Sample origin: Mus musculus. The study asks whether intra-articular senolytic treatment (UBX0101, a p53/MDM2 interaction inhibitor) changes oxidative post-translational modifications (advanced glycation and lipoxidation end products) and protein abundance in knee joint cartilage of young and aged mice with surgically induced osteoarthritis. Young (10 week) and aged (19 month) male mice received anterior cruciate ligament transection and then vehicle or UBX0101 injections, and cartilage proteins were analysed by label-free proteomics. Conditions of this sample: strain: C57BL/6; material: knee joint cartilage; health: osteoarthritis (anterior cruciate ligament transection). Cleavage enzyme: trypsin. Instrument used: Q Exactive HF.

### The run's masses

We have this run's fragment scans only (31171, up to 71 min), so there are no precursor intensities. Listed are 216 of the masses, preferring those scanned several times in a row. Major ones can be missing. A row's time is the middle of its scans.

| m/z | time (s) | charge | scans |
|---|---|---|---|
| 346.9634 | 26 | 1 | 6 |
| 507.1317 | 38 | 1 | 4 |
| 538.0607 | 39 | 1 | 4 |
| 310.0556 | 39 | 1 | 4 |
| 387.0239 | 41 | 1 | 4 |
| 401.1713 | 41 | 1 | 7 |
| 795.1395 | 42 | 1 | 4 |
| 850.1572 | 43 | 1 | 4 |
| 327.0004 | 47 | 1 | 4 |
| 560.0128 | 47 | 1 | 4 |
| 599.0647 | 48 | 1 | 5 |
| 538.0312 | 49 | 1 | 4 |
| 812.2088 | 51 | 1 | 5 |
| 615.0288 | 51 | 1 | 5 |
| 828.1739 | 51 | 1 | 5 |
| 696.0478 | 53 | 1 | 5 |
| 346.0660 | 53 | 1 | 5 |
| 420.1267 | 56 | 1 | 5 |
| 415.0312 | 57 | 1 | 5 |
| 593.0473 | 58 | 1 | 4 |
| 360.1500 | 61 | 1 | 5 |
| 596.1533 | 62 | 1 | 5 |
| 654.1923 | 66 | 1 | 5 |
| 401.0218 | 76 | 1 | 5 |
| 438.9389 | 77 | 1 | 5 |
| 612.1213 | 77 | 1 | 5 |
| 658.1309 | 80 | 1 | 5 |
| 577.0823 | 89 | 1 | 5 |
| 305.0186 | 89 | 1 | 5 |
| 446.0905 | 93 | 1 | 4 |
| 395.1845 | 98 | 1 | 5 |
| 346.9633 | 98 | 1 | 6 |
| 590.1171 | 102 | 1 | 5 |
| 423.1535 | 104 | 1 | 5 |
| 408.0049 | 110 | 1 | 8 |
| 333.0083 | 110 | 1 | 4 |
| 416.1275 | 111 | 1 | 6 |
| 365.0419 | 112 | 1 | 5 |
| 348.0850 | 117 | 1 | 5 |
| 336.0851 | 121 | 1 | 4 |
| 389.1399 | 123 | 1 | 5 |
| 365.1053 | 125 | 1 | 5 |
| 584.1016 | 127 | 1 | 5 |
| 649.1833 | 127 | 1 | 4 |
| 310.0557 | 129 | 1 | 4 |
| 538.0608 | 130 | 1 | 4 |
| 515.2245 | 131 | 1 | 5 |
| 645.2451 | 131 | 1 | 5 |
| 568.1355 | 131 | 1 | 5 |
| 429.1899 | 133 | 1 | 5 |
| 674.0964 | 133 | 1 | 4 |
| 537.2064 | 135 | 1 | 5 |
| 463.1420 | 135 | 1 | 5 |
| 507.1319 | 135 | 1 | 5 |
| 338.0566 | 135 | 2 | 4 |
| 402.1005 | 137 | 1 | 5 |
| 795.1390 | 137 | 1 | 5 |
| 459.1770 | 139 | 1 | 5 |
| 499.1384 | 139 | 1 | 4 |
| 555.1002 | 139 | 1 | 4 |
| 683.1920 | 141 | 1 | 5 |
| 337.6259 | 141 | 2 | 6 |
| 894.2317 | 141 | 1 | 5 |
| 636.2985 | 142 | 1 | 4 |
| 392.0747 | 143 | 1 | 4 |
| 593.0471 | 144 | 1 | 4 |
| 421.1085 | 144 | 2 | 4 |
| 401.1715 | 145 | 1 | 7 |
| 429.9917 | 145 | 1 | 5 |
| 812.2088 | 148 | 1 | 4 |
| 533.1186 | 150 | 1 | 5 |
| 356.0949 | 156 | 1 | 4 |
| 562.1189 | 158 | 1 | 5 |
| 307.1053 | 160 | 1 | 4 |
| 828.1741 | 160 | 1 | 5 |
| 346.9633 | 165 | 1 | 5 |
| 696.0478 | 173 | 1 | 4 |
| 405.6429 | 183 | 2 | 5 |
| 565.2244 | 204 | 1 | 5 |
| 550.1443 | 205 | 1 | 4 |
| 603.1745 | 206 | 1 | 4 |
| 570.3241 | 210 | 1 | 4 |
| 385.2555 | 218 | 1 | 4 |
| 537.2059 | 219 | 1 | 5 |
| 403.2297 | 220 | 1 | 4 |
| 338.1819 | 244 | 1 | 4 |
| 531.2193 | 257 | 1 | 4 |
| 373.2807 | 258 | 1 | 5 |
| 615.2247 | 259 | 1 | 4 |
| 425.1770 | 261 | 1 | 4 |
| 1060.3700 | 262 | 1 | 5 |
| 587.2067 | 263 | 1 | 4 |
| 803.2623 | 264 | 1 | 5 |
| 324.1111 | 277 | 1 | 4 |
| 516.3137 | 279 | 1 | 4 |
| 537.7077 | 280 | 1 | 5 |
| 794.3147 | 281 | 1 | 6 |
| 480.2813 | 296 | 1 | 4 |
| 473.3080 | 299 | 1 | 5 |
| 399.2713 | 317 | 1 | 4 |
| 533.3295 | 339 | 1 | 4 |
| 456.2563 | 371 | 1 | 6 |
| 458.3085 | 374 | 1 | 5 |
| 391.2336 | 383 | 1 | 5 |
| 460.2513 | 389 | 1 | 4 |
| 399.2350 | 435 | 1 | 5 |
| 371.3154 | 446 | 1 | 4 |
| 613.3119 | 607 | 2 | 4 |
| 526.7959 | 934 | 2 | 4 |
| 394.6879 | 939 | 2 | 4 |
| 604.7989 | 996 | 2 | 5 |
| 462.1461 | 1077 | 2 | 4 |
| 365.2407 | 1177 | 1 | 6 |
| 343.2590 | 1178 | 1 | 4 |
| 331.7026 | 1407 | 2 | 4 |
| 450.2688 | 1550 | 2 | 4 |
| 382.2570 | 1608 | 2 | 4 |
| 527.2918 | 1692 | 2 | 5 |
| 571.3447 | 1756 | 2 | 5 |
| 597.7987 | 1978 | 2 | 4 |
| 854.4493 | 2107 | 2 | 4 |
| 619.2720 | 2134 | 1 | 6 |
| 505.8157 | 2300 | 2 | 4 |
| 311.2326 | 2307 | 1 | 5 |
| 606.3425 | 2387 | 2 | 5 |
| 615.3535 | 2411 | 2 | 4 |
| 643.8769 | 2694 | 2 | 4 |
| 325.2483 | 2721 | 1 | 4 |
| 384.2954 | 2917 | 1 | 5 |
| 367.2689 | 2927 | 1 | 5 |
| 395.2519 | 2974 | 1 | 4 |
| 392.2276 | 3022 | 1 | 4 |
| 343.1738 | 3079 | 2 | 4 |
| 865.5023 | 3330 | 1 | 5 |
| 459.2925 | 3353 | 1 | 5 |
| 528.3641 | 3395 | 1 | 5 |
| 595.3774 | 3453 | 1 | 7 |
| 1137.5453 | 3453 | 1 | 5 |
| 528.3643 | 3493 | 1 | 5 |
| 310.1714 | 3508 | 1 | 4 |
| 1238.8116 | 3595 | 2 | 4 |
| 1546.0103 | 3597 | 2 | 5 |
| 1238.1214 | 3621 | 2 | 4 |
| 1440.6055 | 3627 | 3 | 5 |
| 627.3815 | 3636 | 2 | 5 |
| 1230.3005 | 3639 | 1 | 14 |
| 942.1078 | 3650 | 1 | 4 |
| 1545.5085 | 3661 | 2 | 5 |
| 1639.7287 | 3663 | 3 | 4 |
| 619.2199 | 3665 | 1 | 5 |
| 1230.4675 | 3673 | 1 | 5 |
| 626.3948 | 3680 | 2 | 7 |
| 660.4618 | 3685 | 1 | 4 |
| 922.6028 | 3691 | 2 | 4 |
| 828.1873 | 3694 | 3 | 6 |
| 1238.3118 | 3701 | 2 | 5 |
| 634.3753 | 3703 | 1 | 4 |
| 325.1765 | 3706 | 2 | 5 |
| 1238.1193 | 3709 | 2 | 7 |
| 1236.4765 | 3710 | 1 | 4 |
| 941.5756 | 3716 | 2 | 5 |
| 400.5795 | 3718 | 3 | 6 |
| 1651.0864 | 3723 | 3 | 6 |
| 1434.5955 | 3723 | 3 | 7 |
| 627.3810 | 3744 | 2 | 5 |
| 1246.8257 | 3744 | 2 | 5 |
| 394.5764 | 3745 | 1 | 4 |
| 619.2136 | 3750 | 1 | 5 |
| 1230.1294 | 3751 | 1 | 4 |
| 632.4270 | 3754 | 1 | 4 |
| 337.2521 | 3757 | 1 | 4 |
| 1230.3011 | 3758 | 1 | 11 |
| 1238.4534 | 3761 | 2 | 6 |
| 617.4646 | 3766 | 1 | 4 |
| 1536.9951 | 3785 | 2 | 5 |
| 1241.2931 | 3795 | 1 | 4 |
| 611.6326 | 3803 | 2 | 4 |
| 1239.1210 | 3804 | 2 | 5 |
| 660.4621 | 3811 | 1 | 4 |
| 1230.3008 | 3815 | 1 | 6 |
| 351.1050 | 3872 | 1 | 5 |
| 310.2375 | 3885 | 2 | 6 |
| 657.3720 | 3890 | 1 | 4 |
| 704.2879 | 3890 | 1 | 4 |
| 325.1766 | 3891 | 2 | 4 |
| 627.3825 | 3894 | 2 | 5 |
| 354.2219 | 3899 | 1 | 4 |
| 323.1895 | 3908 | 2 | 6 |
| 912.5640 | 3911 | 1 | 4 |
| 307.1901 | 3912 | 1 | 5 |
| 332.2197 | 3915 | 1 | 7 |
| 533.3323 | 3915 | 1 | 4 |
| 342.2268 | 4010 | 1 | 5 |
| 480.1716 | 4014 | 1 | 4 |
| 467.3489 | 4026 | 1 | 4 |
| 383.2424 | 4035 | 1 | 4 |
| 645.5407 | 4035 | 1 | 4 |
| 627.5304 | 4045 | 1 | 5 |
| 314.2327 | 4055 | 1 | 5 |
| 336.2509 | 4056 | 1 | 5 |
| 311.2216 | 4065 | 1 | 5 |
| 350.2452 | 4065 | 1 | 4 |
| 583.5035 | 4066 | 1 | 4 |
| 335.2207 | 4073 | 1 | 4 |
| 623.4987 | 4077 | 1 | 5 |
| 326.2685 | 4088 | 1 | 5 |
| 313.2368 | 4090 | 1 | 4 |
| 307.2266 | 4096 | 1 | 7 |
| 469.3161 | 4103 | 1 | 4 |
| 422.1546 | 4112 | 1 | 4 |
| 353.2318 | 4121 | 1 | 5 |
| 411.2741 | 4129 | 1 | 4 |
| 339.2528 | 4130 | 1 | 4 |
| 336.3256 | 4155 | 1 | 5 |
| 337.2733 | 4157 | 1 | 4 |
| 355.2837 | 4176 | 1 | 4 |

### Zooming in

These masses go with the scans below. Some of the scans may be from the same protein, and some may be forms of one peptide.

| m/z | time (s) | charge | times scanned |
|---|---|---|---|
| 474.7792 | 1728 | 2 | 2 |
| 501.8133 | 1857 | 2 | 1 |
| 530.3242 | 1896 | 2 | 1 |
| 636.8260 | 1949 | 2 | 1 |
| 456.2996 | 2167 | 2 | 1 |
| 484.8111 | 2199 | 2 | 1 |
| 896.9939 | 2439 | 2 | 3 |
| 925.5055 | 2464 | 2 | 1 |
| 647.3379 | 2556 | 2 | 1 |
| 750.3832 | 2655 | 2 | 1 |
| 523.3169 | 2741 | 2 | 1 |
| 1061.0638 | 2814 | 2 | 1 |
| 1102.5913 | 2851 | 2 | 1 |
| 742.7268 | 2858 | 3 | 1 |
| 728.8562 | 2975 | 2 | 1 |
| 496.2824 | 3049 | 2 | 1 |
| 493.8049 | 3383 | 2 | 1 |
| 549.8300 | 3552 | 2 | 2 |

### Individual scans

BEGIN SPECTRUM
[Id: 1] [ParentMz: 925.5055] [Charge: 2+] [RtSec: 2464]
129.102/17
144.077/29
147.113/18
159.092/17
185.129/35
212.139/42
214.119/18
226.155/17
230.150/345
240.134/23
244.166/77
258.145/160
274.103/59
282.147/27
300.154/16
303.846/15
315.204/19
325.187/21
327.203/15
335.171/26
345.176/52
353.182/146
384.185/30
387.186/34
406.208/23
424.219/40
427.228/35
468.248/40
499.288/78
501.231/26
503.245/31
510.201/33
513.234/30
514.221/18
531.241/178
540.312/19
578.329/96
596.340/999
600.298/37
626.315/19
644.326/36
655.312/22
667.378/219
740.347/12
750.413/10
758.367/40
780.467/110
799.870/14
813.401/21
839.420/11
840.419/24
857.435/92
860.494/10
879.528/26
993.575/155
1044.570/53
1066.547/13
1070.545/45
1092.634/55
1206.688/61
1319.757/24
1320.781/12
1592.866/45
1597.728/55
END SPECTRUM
Assignment: [Carbamidomethyl]-SISGEINVNVIAPPSAPK
Estimated confidence: 65%
Source protein: Titin (Ttn, A2ASS6), if the peptide is right
Assigned peaks:
m/z 129.102: y1-18
m/z 147.113: y1
m/z 185.129: internal IA
m/z 214.119: internal NV
m/z 226.155: y2-18
m/z 230.150: a2
m/z 240.134: b2-18
m/z 244.166: y2
m/z 258.145: b2
m/z 274.103: internal SGE
m/z 282.147: internal PPS
m/z 300.154: internal GEI
m/z 315.204: y3
m/z 327.203: internal INV
m/z 345.176: b3
m/z 353.182: internal APPS
m/z 384.185: b4-18
m/z 387.186: internal ISGE
m/z 427.228: internal NVNV
m/z 499.288: y5
m/z 503.245: a5
m/z 513.234: b5-18
m/z 531.241: b5
m/z 578.329: y6-18
m/z 596.340: y6
m/z 626.315: b6-18
m/z 644.326: b6
m/z 667.378: y7
m/z 758.367: b7
m/z 780.467: y8
m/z 839.420: b8-18
m/z 840.419: b8-17
m/z 857.435: b8
m/z 879.528: y9
m/z 993.575: y10
m/z 1070.545: b10
m/z 1092.634: y11
m/z 1206.688: y12
m/z 1319.757: y13
m/z 1592.866: y16

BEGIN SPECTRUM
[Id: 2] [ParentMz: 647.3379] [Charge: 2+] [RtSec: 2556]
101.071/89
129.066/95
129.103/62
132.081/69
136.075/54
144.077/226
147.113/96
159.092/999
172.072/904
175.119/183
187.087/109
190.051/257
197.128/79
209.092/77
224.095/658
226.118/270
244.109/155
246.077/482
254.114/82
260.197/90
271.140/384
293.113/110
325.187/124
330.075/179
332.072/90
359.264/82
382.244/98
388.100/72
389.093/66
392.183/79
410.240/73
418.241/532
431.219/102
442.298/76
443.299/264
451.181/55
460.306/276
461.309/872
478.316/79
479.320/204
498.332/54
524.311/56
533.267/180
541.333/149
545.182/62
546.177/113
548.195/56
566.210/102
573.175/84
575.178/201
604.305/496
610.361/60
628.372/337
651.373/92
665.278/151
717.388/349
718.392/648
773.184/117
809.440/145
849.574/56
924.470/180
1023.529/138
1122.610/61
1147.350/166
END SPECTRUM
Assignment: [Carbamyl]-QVVDSAYEVIK
Estimated confidence: 85%
Source protein: L-lactate dehydrogenase A chain (Ldha, P06151)
Assigned peaks:
m/z 101.071: immonium Q
m/z 129.103: y1-18
m/z 136.075: immonium Y
m/z 144.077: a1
m/z 147.113: y1
m/z 172.072: b1
m/z 254.114: b2-17
m/z 260.197: y2
m/z 271.140: b2
m/z 359.264: y3
m/z 651.373: y5
m/z 809.440: y7
m/z 924.470: y8
m/z 1023.529: y9
m/z 1122.610: y10

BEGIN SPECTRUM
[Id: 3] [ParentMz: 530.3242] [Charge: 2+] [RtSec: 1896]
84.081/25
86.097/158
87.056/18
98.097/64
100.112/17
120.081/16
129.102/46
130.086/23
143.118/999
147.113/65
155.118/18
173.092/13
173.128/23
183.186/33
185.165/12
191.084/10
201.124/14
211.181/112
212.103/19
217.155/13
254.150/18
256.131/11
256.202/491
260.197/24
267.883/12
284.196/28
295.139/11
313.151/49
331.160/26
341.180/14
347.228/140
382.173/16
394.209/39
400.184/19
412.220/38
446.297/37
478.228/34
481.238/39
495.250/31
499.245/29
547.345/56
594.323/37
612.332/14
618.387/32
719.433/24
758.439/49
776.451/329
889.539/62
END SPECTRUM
Assignment: [Carbamidomethyl]-LIGTATVSLK
Estimated confidence: 90%
Source protein: Myoferlin (Myof, Q69ZN7)
Assigned peaks:
m/z 84.081: immonium K-17
m/z 86.097: immonium L/I
m/z 129.102: y1-18
m/z 130.086: y1-17
m/z 143.118: a1
m/z 147.113: y1
m/z 173.092: internal TA
m/z 173.128: internal TV-28
m/z 201.124: internal TV
m/z 256.202: a2
m/z 260.197: y2
m/z 284.196: b2
m/z 331.160: internal GTAT
m/z 347.228: y3
m/z 446.297: y4
m/z 547.345: y5
m/z 618.387: y6
m/z 719.433: y7
m/z 758.439: y8-18
m/z 776.451: y8
m/z 889.539: y9

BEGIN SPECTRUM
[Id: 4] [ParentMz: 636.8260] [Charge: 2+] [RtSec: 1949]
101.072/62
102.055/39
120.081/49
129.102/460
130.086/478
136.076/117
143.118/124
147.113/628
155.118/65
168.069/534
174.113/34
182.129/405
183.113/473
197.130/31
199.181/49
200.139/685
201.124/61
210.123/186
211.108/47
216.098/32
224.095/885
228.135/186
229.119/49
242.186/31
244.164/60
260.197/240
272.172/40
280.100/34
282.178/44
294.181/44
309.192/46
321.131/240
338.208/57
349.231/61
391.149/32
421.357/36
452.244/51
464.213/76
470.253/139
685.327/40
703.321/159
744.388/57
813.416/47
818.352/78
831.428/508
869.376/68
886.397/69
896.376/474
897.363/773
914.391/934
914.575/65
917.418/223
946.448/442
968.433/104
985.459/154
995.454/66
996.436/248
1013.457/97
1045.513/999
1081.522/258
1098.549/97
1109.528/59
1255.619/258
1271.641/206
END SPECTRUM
Assignment: QVVDSAYEVIK plus a sodium ion in place of a proton (+21.982 Da), site not determined
Estimated confidence: 90%
Source protein: L-lactate dehydrogenase A chain (Ldha, P06151)
Assigned peaks:
m/z 101.072: a1
m/z 129.102: y1-18
m/z 130.086: y1-17
m/z 136.076: immonium Y
m/z 147.113: y1
m/z 200.139: a2
m/z 210.123: b2-18
m/z 211.108: b2-17
m/z 228.135: b2
m/z 242.186: y2-18
m/z 260.197: y2
m/z 309.192: b3-18
m/z 744.388: y6
m/z 813.416: y7-18
m/z 831.428: y7
m/z 886.397: a8
m/z 896.376: b8-18
m/z 897.363: b8-17
m/z 914.391: b8
m/z 946.448: y8
m/z 985.459: a9
m/z 995.454: b9-18
m/z 996.436: b9-17
m/z 1013.457: b9
m/z 1045.513: y9
m/z 1109.528: b10-17

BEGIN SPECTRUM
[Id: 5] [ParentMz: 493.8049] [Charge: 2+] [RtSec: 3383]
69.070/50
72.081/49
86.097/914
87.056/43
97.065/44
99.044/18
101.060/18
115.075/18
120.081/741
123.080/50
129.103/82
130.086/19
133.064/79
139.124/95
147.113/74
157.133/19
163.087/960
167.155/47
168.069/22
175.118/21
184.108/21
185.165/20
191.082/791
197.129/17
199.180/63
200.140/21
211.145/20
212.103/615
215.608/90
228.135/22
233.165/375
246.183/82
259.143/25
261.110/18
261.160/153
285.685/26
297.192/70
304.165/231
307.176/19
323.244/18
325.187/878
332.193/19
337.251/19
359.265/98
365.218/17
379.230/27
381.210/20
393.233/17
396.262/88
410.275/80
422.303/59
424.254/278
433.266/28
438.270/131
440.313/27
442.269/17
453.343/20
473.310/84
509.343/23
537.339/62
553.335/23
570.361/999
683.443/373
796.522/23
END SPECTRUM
Assignment: [Carbamyl]-FIIPNIVK
Estimated confidence: 90%
Source protein: L-lactate dehydrogenase A chain (Ldha, P06151)
Assigned peaks:
m/z 72.081: immonium V
m/z 86.097: immonium L/I
m/z 87.056: immonium N
m/z 120.081: immonium F
m/z 129.103: y1-18
m/z 130.086: y1-17
m/z 147.113: y1
m/z 163.087: a1
m/z 184.108: internal PN-28
m/z 191.082: b1
m/z 200.140: internal NI-28
m/z 211.145: internal IP
m/z 212.103: internal PN
m/z 228.135: internal NI
m/z 246.183: y2
m/z 285.685: y5(2+)
m/z 304.165: b2
m/z 325.187: internal IPN
m/z 359.265: y3
m/z 424.254: internal PNIV
m/z 438.270: internal IIPN
m/z 473.310: y4
m/z 553.335: y5-17
m/z 570.361: y5
m/z 683.443: y6
m/z 796.522: y7

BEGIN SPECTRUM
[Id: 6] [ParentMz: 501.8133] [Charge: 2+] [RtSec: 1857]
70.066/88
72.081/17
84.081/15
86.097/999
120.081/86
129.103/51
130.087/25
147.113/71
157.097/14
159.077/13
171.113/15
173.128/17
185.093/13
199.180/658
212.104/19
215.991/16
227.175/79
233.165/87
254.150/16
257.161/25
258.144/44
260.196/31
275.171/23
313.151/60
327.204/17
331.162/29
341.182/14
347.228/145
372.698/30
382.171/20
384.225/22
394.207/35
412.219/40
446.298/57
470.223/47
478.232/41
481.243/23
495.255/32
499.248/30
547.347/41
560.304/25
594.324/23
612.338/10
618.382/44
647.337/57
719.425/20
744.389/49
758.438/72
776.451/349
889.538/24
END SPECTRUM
Against scan 3, the neutral mass is about 57.02 Da lighter. The peaks in common include scan 3's y2, y3, y4, y5, y6, y7, y8 and y9. Moved by the same mass: that scan's b2 to 227.175.
Assignment: LIGTATVSLK
Estimated confidence: 99%
Source protein: Myoferlin (Myof, Q69ZN7)
Assigned peaks:
m/z 72.081: immonium V
m/z 84.081: immonium K-17
m/z 86.097: immonium L/I
m/z 129.103: y1-18
m/z 130.087: y1-17
m/z 147.113: y1
m/z 159.077: internal GT
m/z 171.113: internal IG
m/z 199.180: a2
m/z 227.175: b2
m/z 260.196: y2
m/z 331.162: internal GTAT
m/z 347.228: y3
m/z 446.298: y4
m/z 547.347: y5
m/z 618.382: y6
m/z 719.425: y7
m/z 758.438: y8-18
m/z 776.451: y8
m/z 889.538: y9

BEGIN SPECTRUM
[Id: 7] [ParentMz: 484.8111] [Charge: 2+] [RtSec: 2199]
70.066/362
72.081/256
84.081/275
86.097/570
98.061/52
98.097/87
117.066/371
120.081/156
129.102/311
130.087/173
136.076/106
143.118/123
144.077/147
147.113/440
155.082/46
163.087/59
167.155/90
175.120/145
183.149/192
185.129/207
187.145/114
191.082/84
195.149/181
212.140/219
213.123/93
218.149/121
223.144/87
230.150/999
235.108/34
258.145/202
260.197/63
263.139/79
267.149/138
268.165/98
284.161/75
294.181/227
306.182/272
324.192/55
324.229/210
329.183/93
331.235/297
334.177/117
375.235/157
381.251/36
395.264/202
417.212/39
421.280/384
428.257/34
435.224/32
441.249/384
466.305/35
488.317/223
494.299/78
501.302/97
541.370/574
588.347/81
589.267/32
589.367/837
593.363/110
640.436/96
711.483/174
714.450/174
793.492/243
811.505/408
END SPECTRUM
Assignment: [Carbamidomethyl]-SLAVPIIAK
Estimated confidence: 60%
Source protein: Titin (Ttn, A2ASS6), if the peptide is right
Assigned peaks:
m/z 70.066: immonium P
m/z 72.081: immonium V
m/z 84.081: immonium K-17
m/z 86.097: immonium L/I
m/z 117.066: a1
m/z 129.102: y1-18
m/z 130.087: y1-17
m/z 147.113: y1
m/z 218.149: y2
m/z 230.150: a2
m/z 258.145: b2
m/z 268.165: internal AVP
m/z 324.229: internal PII
m/z 329.183: b3
m/z 331.235: y3
m/z 381.251: internal LAVP
m/z 395.264: internal PIIA
m/z 428.257: b4
m/z 541.370: y5
m/z 640.436: y6
m/z 711.483: y7

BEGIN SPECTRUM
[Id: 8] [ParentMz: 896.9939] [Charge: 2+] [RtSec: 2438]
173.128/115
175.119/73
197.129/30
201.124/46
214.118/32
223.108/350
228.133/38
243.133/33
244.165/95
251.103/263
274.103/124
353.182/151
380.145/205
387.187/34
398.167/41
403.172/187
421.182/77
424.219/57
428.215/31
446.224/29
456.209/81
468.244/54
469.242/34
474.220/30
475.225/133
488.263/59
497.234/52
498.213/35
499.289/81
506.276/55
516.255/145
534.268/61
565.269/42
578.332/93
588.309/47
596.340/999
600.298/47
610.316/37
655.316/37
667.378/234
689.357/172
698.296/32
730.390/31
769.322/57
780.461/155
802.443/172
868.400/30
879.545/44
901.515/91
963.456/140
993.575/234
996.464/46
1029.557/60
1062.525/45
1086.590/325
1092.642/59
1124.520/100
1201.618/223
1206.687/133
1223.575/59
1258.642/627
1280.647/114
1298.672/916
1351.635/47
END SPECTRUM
Assignment: SISGEINVNVIAPPSAPK
Estimated confidence: 99%
Source protein: Titin (Ttn, A2ASS6)
Assigned peaks:
m/z 173.128: a2
m/z 201.124: b2
m/z 244.165: y2
m/z 274.103: internal SGE
m/z 353.182: internal APPS
m/z 387.187: internal ISGE
m/z 446.224: a5
m/z 456.209: b5-18
m/z 474.220: b5
m/z 499.289: y5
m/z 578.332: y6-18
m/z 596.340: y6
m/z 667.378: y7
m/z 780.461: y8
m/z 993.575: y10
m/z 1092.642: y11
m/z 1206.687: y12

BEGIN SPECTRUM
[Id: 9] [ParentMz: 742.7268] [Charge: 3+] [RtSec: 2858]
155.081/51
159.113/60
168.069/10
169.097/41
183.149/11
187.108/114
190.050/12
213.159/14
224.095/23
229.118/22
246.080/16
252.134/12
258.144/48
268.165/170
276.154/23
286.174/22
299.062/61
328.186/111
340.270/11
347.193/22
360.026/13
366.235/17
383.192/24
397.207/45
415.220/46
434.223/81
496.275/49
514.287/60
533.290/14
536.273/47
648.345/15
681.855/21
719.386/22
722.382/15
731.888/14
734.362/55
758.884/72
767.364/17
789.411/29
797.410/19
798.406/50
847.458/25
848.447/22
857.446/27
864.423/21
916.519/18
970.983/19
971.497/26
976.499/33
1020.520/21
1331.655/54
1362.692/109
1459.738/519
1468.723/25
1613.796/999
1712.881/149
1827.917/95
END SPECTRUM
Assignment: VSVLDVPGPPGPIEISNVSAEK with a sodium ion in place of a proton (+21.982 Da); the site is not settled
Estimated confidence: 90%
Source protein: Titin (Ttn, A2ASS6)
Assigned peaks:
m/z 155.081: internal PG
m/z 159.113: a2
m/z 169.097: b2-18
m/z 187.108: b2
m/z 213.159: internal VL
m/z 229.118: internal LD
m/z 252.134: internal PGP
m/z 258.144: y2-18
m/z 268.165: b3-18
m/z 276.154: y2
m/z 286.174: b3
m/z 328.186: internal VLD
m/z 347.193: y3
m/z 415.220: y8-18(2+)
m/z 434.223: y4
m/z 496.275: b5-18
m/z 514.287: b5
m/z 533.290: y5
m/z 681.855: y13(2+)
m/z 734.362: y7
m/z 758.884: y15(2+)
m/z 798.406: y16-18(2+)
m/z 847.458: y8
m/z 848.447: y17-17(2+)
m/z 970.983: y19(2+)
m/z 1020.520: y20(2+)
m/z 1362.692: y13
m/z 1459.738: y14
m/z 1613.796: y16
m/z 1712.881: y17
m/z 1827.917: y18

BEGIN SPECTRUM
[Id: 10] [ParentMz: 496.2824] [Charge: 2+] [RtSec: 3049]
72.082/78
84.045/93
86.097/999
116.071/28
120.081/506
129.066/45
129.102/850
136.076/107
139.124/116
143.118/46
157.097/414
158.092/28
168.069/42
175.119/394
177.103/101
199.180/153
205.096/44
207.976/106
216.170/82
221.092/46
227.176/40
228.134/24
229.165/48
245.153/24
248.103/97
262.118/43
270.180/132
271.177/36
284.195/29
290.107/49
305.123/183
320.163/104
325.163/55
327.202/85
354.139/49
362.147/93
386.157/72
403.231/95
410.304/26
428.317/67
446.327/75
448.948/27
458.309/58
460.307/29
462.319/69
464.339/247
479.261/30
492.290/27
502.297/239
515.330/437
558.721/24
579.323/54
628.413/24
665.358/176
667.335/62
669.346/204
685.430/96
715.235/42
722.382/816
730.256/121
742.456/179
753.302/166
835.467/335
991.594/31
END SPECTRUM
Assignment: [Carbamyl]-IIGYVVER
Estimated confidence: 85%
Source protein: Titin (Ttn, A2ASS6)
Assigned peaks:
m/z 72.082: immonium V
m/z 84.045: immonium E-18
m/z 86.097: immonium L/I
m/z 129.102: a1
m/z 136.076: immonium Y
m/z 157.097: b1
m/z 158.092: y1-17
m/z 175.119: y1
m/z 221.092: internal GY
m/z 270.180: b2
m/z 320.163: internal GYV
m/z 327.202: b3
m/z 403.231: y3
m/z 502.297: y4
m/z 665.358: y5
m/z 722.382: y6
m/z 835.467: y7

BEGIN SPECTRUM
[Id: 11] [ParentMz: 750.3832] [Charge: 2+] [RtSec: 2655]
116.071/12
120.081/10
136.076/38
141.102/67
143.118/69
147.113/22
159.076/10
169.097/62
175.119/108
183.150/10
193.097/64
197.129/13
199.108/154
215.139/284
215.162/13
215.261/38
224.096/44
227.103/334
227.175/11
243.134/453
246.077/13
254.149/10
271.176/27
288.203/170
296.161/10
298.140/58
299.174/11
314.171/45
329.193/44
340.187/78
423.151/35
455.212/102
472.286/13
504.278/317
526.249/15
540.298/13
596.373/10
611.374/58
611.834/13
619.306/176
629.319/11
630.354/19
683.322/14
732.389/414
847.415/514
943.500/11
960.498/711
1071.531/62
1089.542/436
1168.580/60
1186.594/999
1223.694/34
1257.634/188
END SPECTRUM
Assignment: LEAPELDLDSELR
Estimated confidence: 99%
Source protein: Titin (Ttn, A2ASS6)
Assigned peaks:
m/z 141.102: internal AP-28
m/z 169.097: internal AP
m/z 175.119: y1
m/z 199.108: internal PE-28
m/z 215.139: a2
m/z 227.103: internal PE
m/z 243.134: b2
m/z 271.176: y2-17
m/z 288.203: y2
m/z 296.161: b3-18
m/z 298.140: internal EAP
m/z 314.171: b3
m/z 340.187: internal PEL
m/z 455.212: internal PELD
m/z 504.278: y4
m/z 619.306: y5
m/z 629.319: y11(2+)
m/z 683.322: internal PELDLD
m/z 732.389: y6
m/z 847.415: y7
m/z 960.498: y8
m/z 1071.531: y9-18
m/z 1089.542: y9
m/z 1168.580: y10-18
m/z 1186.594: y10
m/z 1257.634: y11

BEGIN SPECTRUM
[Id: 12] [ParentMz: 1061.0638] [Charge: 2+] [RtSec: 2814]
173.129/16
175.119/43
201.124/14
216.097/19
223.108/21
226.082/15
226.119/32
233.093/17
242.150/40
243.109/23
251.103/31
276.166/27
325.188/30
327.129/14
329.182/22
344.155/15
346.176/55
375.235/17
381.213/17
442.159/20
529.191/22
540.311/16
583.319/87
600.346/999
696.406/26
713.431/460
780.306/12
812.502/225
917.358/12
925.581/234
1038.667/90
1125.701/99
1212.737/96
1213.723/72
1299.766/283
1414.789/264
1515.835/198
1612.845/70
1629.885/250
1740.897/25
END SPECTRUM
Assignment: YSIQNTDSSSLLVIPQVTR
Estimated confidence: 99%
Source protein: Titin (Ttn, A2ASS6)
Assigned peaks:
m/z 173.129: internal SI-28
m/z 175.119: y1
m/z 201.124: internal SI
m/z 216.097: internal NT
m/z 223.108: a2
m/z 226.119: internal PQ
m/z 233.093: b2-18
m/z 242.150: internal IQ
m/z 243.109: internal QN
m/z 251.103: b2
m/z 276.166: y2
m/z 325.188: internal PQV
m/z 329.182: internal SIQ
m/z 344.155: internal QNT
m/z 346.176: b3-18
m/z 375.235: y3
m/z 583.319: y5-17
m/z 600.346: y5
m/z 696.406: y6-17
m/z 713.431: y6
m/z 812.502: y7
m/z 925.581: y8
m/z 1038.667: y9
m/z 1125.701: y10
m/z 1212.737: y11
m/z 1299.766: y12
m/z 1414.789: y13
m/z 1515.835: y14
m/z 1612.845: y15-17
m/z 1629.885: y15
m/z 1740.897: y16-17

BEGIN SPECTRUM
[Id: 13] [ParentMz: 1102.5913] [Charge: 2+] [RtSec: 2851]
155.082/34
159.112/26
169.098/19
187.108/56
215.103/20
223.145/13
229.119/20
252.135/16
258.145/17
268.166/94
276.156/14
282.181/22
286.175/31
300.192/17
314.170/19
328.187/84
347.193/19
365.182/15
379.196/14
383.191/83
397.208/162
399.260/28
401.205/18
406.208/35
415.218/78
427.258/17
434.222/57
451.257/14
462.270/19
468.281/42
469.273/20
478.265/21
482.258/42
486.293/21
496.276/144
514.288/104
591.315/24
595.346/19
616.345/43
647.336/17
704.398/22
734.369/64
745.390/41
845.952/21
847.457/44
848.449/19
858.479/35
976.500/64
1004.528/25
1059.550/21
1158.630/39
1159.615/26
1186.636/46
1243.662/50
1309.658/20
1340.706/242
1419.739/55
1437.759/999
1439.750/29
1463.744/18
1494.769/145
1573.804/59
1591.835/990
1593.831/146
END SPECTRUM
Against scan 9, this peptide measures about 21.99 Da lighter. The peaks in common include scan 9's b2, b3, b5, y2, y3, y4, y7 and y8. Moved by the same mass: scan 9's y13 to 1340.706, y14 to 1437.759, y16 to 1591.835.
Assignment: VSVLDVPGPPGPIEISNVSAEK
Estimated confidence: 99%
Source protein: Titin (Ttn, A2ASS6)
Assigned peaks:
m/z 155.082: internal PG
m/z 159.112: a2
m/z 169.098: b2-18
m/z 187.108: b2
m/z 215.103: internal DV
m/z 229.119: internal LD
m/z 252.135: internal PGP
m/z 258.145: y2-18
m/z 268.166: b3-18
m/z 276.156: y2
m/z 282.181: internal SVL-18
m/z 286.175: b3
m/z 300.192: internal SVL
m/z 328.187: internal VLD
m/z 347.193: y3
m/z 397.208: internal GPIE
m/z 399.260: b4
m/z 406.208: internal PGPPG
m/z 415.218: internal SVLD
m/z 427.258: internal VLDV
m/z 434.222: y4
m/z 462.270: internal PPGPI
m/z 486.293: a5
m/z 496.276: b5-18
m/z 514.288: b5
m/z 591.315: internal PPGPIE
m/z 595.346: b6-18
m/z 647.336: y6
m/z 734.369: y7
m/z 845.952: y17(2+)
m/z 847.457: y8
m/z 976.500: y9
m/z 1186.636: y11
m/z 1243.662: y12
m/z 1340.706: y13
m/z 1419.739: y14-18
m/z 1437.759: y14
m/z 1494.769: y15
m/z 1591.835: y16

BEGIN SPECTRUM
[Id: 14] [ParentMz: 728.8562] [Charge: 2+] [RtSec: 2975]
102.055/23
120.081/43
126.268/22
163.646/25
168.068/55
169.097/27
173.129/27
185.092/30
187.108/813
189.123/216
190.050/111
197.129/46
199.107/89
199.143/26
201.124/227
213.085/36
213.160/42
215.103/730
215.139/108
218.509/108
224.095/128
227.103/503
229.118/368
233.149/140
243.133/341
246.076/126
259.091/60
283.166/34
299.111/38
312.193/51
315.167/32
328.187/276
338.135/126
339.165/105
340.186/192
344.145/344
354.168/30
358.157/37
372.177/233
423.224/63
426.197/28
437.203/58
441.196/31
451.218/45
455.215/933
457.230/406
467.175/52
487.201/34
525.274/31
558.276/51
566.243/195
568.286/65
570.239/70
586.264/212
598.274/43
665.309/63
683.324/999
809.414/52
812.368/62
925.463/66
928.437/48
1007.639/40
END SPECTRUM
Assignment: DVLEEPEIDLDVA
Estimated confidence: 99%
Source protein: Titin (Ttn, A2ASS6)
Assigned peaks:
m/z 102.055: immonium E
m/z 187.108: a2
m/z 189.123: y2
m/z 215.103: b2
m/z 328.187: b3
m/z 340.186: internal PEI
m/z 344.145: internal DLD
m/z 354.168: internal LEE-18
m/z 372.177: internal LEE
m/z 455.215: internal PEID
m/z 457.230: b4
m/z 665.309: b6-18
m/z 683.324: b6
m/z 812.368: b7

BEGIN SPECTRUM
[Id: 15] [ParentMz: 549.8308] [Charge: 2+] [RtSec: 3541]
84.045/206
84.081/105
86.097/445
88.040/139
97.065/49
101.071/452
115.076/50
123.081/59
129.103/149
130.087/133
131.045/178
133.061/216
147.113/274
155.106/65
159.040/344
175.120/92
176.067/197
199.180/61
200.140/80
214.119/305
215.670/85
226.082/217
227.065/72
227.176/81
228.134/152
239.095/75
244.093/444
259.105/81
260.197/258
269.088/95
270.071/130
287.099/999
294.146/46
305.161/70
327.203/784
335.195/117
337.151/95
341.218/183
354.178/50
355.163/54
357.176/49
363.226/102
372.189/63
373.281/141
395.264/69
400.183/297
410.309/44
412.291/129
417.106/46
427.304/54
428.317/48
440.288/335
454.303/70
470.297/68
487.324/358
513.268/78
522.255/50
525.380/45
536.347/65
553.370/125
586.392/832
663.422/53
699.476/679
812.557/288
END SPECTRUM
Assignment: [Carbamyl]-DQLIVNLLK
Estimated confidence: 85%
Source protein: L-lactate dehydrogenase A chain (Ldha, P06151)
Assigned peaks:
m/z 84.045: immonium Q-17
m/z 84.081: immonium K-17
m/z 86.097: immonium L/I
m/z 88.040: immonium D
m/z 101.071: immonium Q
m/z 129.103: y1-18
m/z 130.087: y1-17
m/z 131.045: a1
m/z 147.113: y1
m/z 159.040: b1
m/z 199.180: internal LI-28
m/z 200.140: internal NL-28
m/z 214.119: internal VN
m/z 227.176: internal LI
m/z 228.134: internal NL
m/z 259.105: a2
m/z 260.197: y2
m/z 269.088: b2-18
m/z 270.071: b2-17
m/z 287.099: b2
m/z 327.203: internal IVN
m/z 341.218: internal NLL
m/z 372.189: a3
m/z 373.281: y3
m/z 400.183: b3
m/z 440.288: internal LIVN
m/z 454.303: internal QLIV
m/z 470.297: y4-17
m/z 487.324: y4
m/z 513.268: b4
m/z 586.392: y5
m/z 699.476: y6
m/z 812.557: y7

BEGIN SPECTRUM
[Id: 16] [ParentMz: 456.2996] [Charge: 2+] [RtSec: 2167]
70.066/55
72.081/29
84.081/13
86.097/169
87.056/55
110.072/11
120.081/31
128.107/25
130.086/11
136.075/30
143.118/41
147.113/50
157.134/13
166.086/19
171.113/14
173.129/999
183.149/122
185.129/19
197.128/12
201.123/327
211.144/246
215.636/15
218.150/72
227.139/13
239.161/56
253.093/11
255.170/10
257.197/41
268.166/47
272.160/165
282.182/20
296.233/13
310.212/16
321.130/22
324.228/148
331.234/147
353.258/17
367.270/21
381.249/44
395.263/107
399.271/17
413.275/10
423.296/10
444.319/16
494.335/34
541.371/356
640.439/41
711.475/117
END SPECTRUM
Assignment: SLAVPIIAK
Estimated confidence: 99%
Source protein: Titin (Ttn, A2ASS6)
Assigned peaks:
m/z 70.066: immonium P
m/z 72.081: immonium V
m/z 84.081: immonium K-17
m/z 86.097: immonium L/I
m/z 130.086: y1-17
m/z 143.118: internal AV-28
m/z 147.113: y1
m/z 157.134: internal LA-28
m/z 171.113: internal AV
m/z 173.129: a2
m/z 183.149: internal PI-28
m/z 185.129: internal LA
m/z 197.128: internal VP
m/z 201.123: b2
m/z 211.144: internal PI
m/z 218.150: y2
m/z 268.166: internal AVP
m/z 272.160: b3
m/z 310.212: internal VPI
m/z 324.228: internal PII
m/z 331.234: y3
m/z 381.249: internal LAVP
m/z 395.263: internal PIIA
m/z 423.296: internal VPII
m/z 444.319: y4
m/z 541.371: y5
m/z 640.439: y6
m/z 711.475: y7

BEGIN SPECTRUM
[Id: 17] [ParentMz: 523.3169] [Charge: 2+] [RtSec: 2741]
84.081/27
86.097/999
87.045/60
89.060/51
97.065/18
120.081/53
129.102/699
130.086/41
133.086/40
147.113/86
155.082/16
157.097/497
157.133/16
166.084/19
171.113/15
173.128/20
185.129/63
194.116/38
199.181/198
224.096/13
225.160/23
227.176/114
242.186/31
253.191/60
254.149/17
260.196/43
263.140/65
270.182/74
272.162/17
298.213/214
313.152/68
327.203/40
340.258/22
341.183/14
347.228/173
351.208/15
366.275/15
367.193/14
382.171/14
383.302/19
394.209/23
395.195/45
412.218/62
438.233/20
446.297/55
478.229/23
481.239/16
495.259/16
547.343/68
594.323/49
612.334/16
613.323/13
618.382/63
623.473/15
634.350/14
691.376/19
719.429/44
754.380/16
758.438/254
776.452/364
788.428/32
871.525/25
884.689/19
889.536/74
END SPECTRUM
Relative to scan 3, the neutral mass is about 14.01 Da lighter. The peaks in common include that scan's y2, y3, y4, y5, y6, y7, y8 and y9. Shifted by that mass: that scan's b2 to 270.182.
Assignment: [Carbamyl]-LIGTATVSLK
Estimated confidence: 90%
Source protein: Myoferlin (Myof, Q69ZN7)
Assigned peaks:
m/z 84.081: immonium K-17
m/z 86.097: immonium L/I
m/z 129.102: a1
m/z 130.086: y1-17
m/z 147.113: y1
m/z 157.097: b1
m/z 171.113: internal IG
m/z 242.186: a2
m/z 254.149: internal IGT-18
m/z 260.196: y2
m/z 270.182: b2
m/z 272.162: internal IGT
m/z 327.203: b3
m/z 347.228: y3
m/z 446.297: y4
m/z 547.343: y5
m/z 618.382: y6
m/z 719.429: y7
m/z 758.438: y8-18
m/z 776.452: y8
m/z 871.525: y9-18
m/z 889.536: y9

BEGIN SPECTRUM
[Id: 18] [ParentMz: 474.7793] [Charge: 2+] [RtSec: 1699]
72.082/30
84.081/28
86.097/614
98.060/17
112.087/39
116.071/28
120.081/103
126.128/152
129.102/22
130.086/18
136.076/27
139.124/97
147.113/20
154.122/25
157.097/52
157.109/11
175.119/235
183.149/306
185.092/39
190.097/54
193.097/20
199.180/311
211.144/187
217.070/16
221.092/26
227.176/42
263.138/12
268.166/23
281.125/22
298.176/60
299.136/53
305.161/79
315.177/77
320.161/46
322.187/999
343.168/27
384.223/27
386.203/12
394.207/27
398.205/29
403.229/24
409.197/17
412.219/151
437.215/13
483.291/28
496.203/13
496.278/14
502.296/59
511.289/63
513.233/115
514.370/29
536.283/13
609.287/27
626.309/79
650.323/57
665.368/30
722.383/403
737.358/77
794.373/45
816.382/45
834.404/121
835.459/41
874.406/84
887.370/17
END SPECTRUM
Compared with scan 10, the neutral mass is about 43.01 Da lighter. The peaks in common include that scan's y1, y3, y4, y5, y6 and y7. Moved by the same mass: that scan's b2 to 227.176.
Assignment: IIGYVVER
Estimated confidence: 99%
Source protein: Titin (Ttn, A2ASS6)
Assigned peaks:
m/z 72.082: immonium V
m/z 86.097: immonium L/I
m/z 112.087: immonium R-17
m/z 136.076: immonium Y
m/z 157.109: y1-18
m/z 175.119: y1
m/z 199.180: a2
m/z 227.176: b2
m/z 320.161: internal GYV
m/z 386.203: y3-17
m/z 403.229: y3
m/z 502.296: y4
m/z 665.368: y5
m/z 722.383: y6
m/z 835.459: y7

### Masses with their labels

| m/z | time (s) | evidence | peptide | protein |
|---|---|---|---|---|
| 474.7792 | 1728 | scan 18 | IIGYVVER | Ttn |
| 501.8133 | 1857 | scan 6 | LIGTATVSLK | Myof |
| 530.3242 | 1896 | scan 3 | [Carbamidomethyl]-LIGTATVSLK | Myof |
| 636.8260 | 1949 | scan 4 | QVVDSAYEVIK with a sodium ion in place of a proton (+21.982 Da) (unlocalised) | Ldha |
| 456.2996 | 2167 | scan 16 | SLAVPIIAK | Ttn |
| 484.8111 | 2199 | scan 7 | [Carbamidomethyl]-SLAVPIIAK (uncertain) | Ttn, if the peptide is right |
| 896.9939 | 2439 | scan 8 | SISGEINVNVIAPPSAPK | Ttn |
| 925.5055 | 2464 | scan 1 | [Carbamidomethyl]-SISGEINVNVIAPPSAPK (uncertain) | Ttn, if the peptide is right |
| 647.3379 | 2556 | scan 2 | [Carbamyl]-QVVDSAYEVIK | Ldha |
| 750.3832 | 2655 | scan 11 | LEAPELDLDSELR | Ttn |
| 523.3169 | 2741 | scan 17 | [Carbamyl]-LIGTATVSLK | Myof |
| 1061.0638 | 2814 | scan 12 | YSIQNTDSSSLLVIPQVTR | Ttn |
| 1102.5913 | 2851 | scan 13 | VSVLDVPGPPGPIEISNVSAEK | Ttn |
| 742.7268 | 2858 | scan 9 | VSVLDVPGPPGPIEISNVSAEK and a sodium ion in place of a proton (+21.982 Da), position not fixed by the fragments | Ttn |
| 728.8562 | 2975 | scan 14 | DVLEEPEIDLDVA | Ttn |
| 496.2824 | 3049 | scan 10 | [Carbamyl]-IIGYVVER | Ttn |
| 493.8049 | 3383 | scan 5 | [Carbamyl]-FIIPNIVK | Ldha |
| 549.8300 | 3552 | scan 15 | [Carbamyl]-DQLIVNLLK | Ldha |

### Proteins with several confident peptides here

- Scans 2, 4, 5 and 15: 3 peptides of L-lactate dehydrogenase A chain (Ldha, P06151). These scans cover residues 6-14, 119-126 and 233-243 of its 332 residues.
- Scans 8, 9, 10, 11, 12, 13, 14, 16 and 18: 7 peptides of Titin (Ttn, A2ASS6). These scans cover residues 14910-14917, 15264-15281, 22256-22277, 25005-25013, 25808-25820, 29053-29065 and 29107-29125 of its 35213 residues. Scans 1 and 7 may belong here too.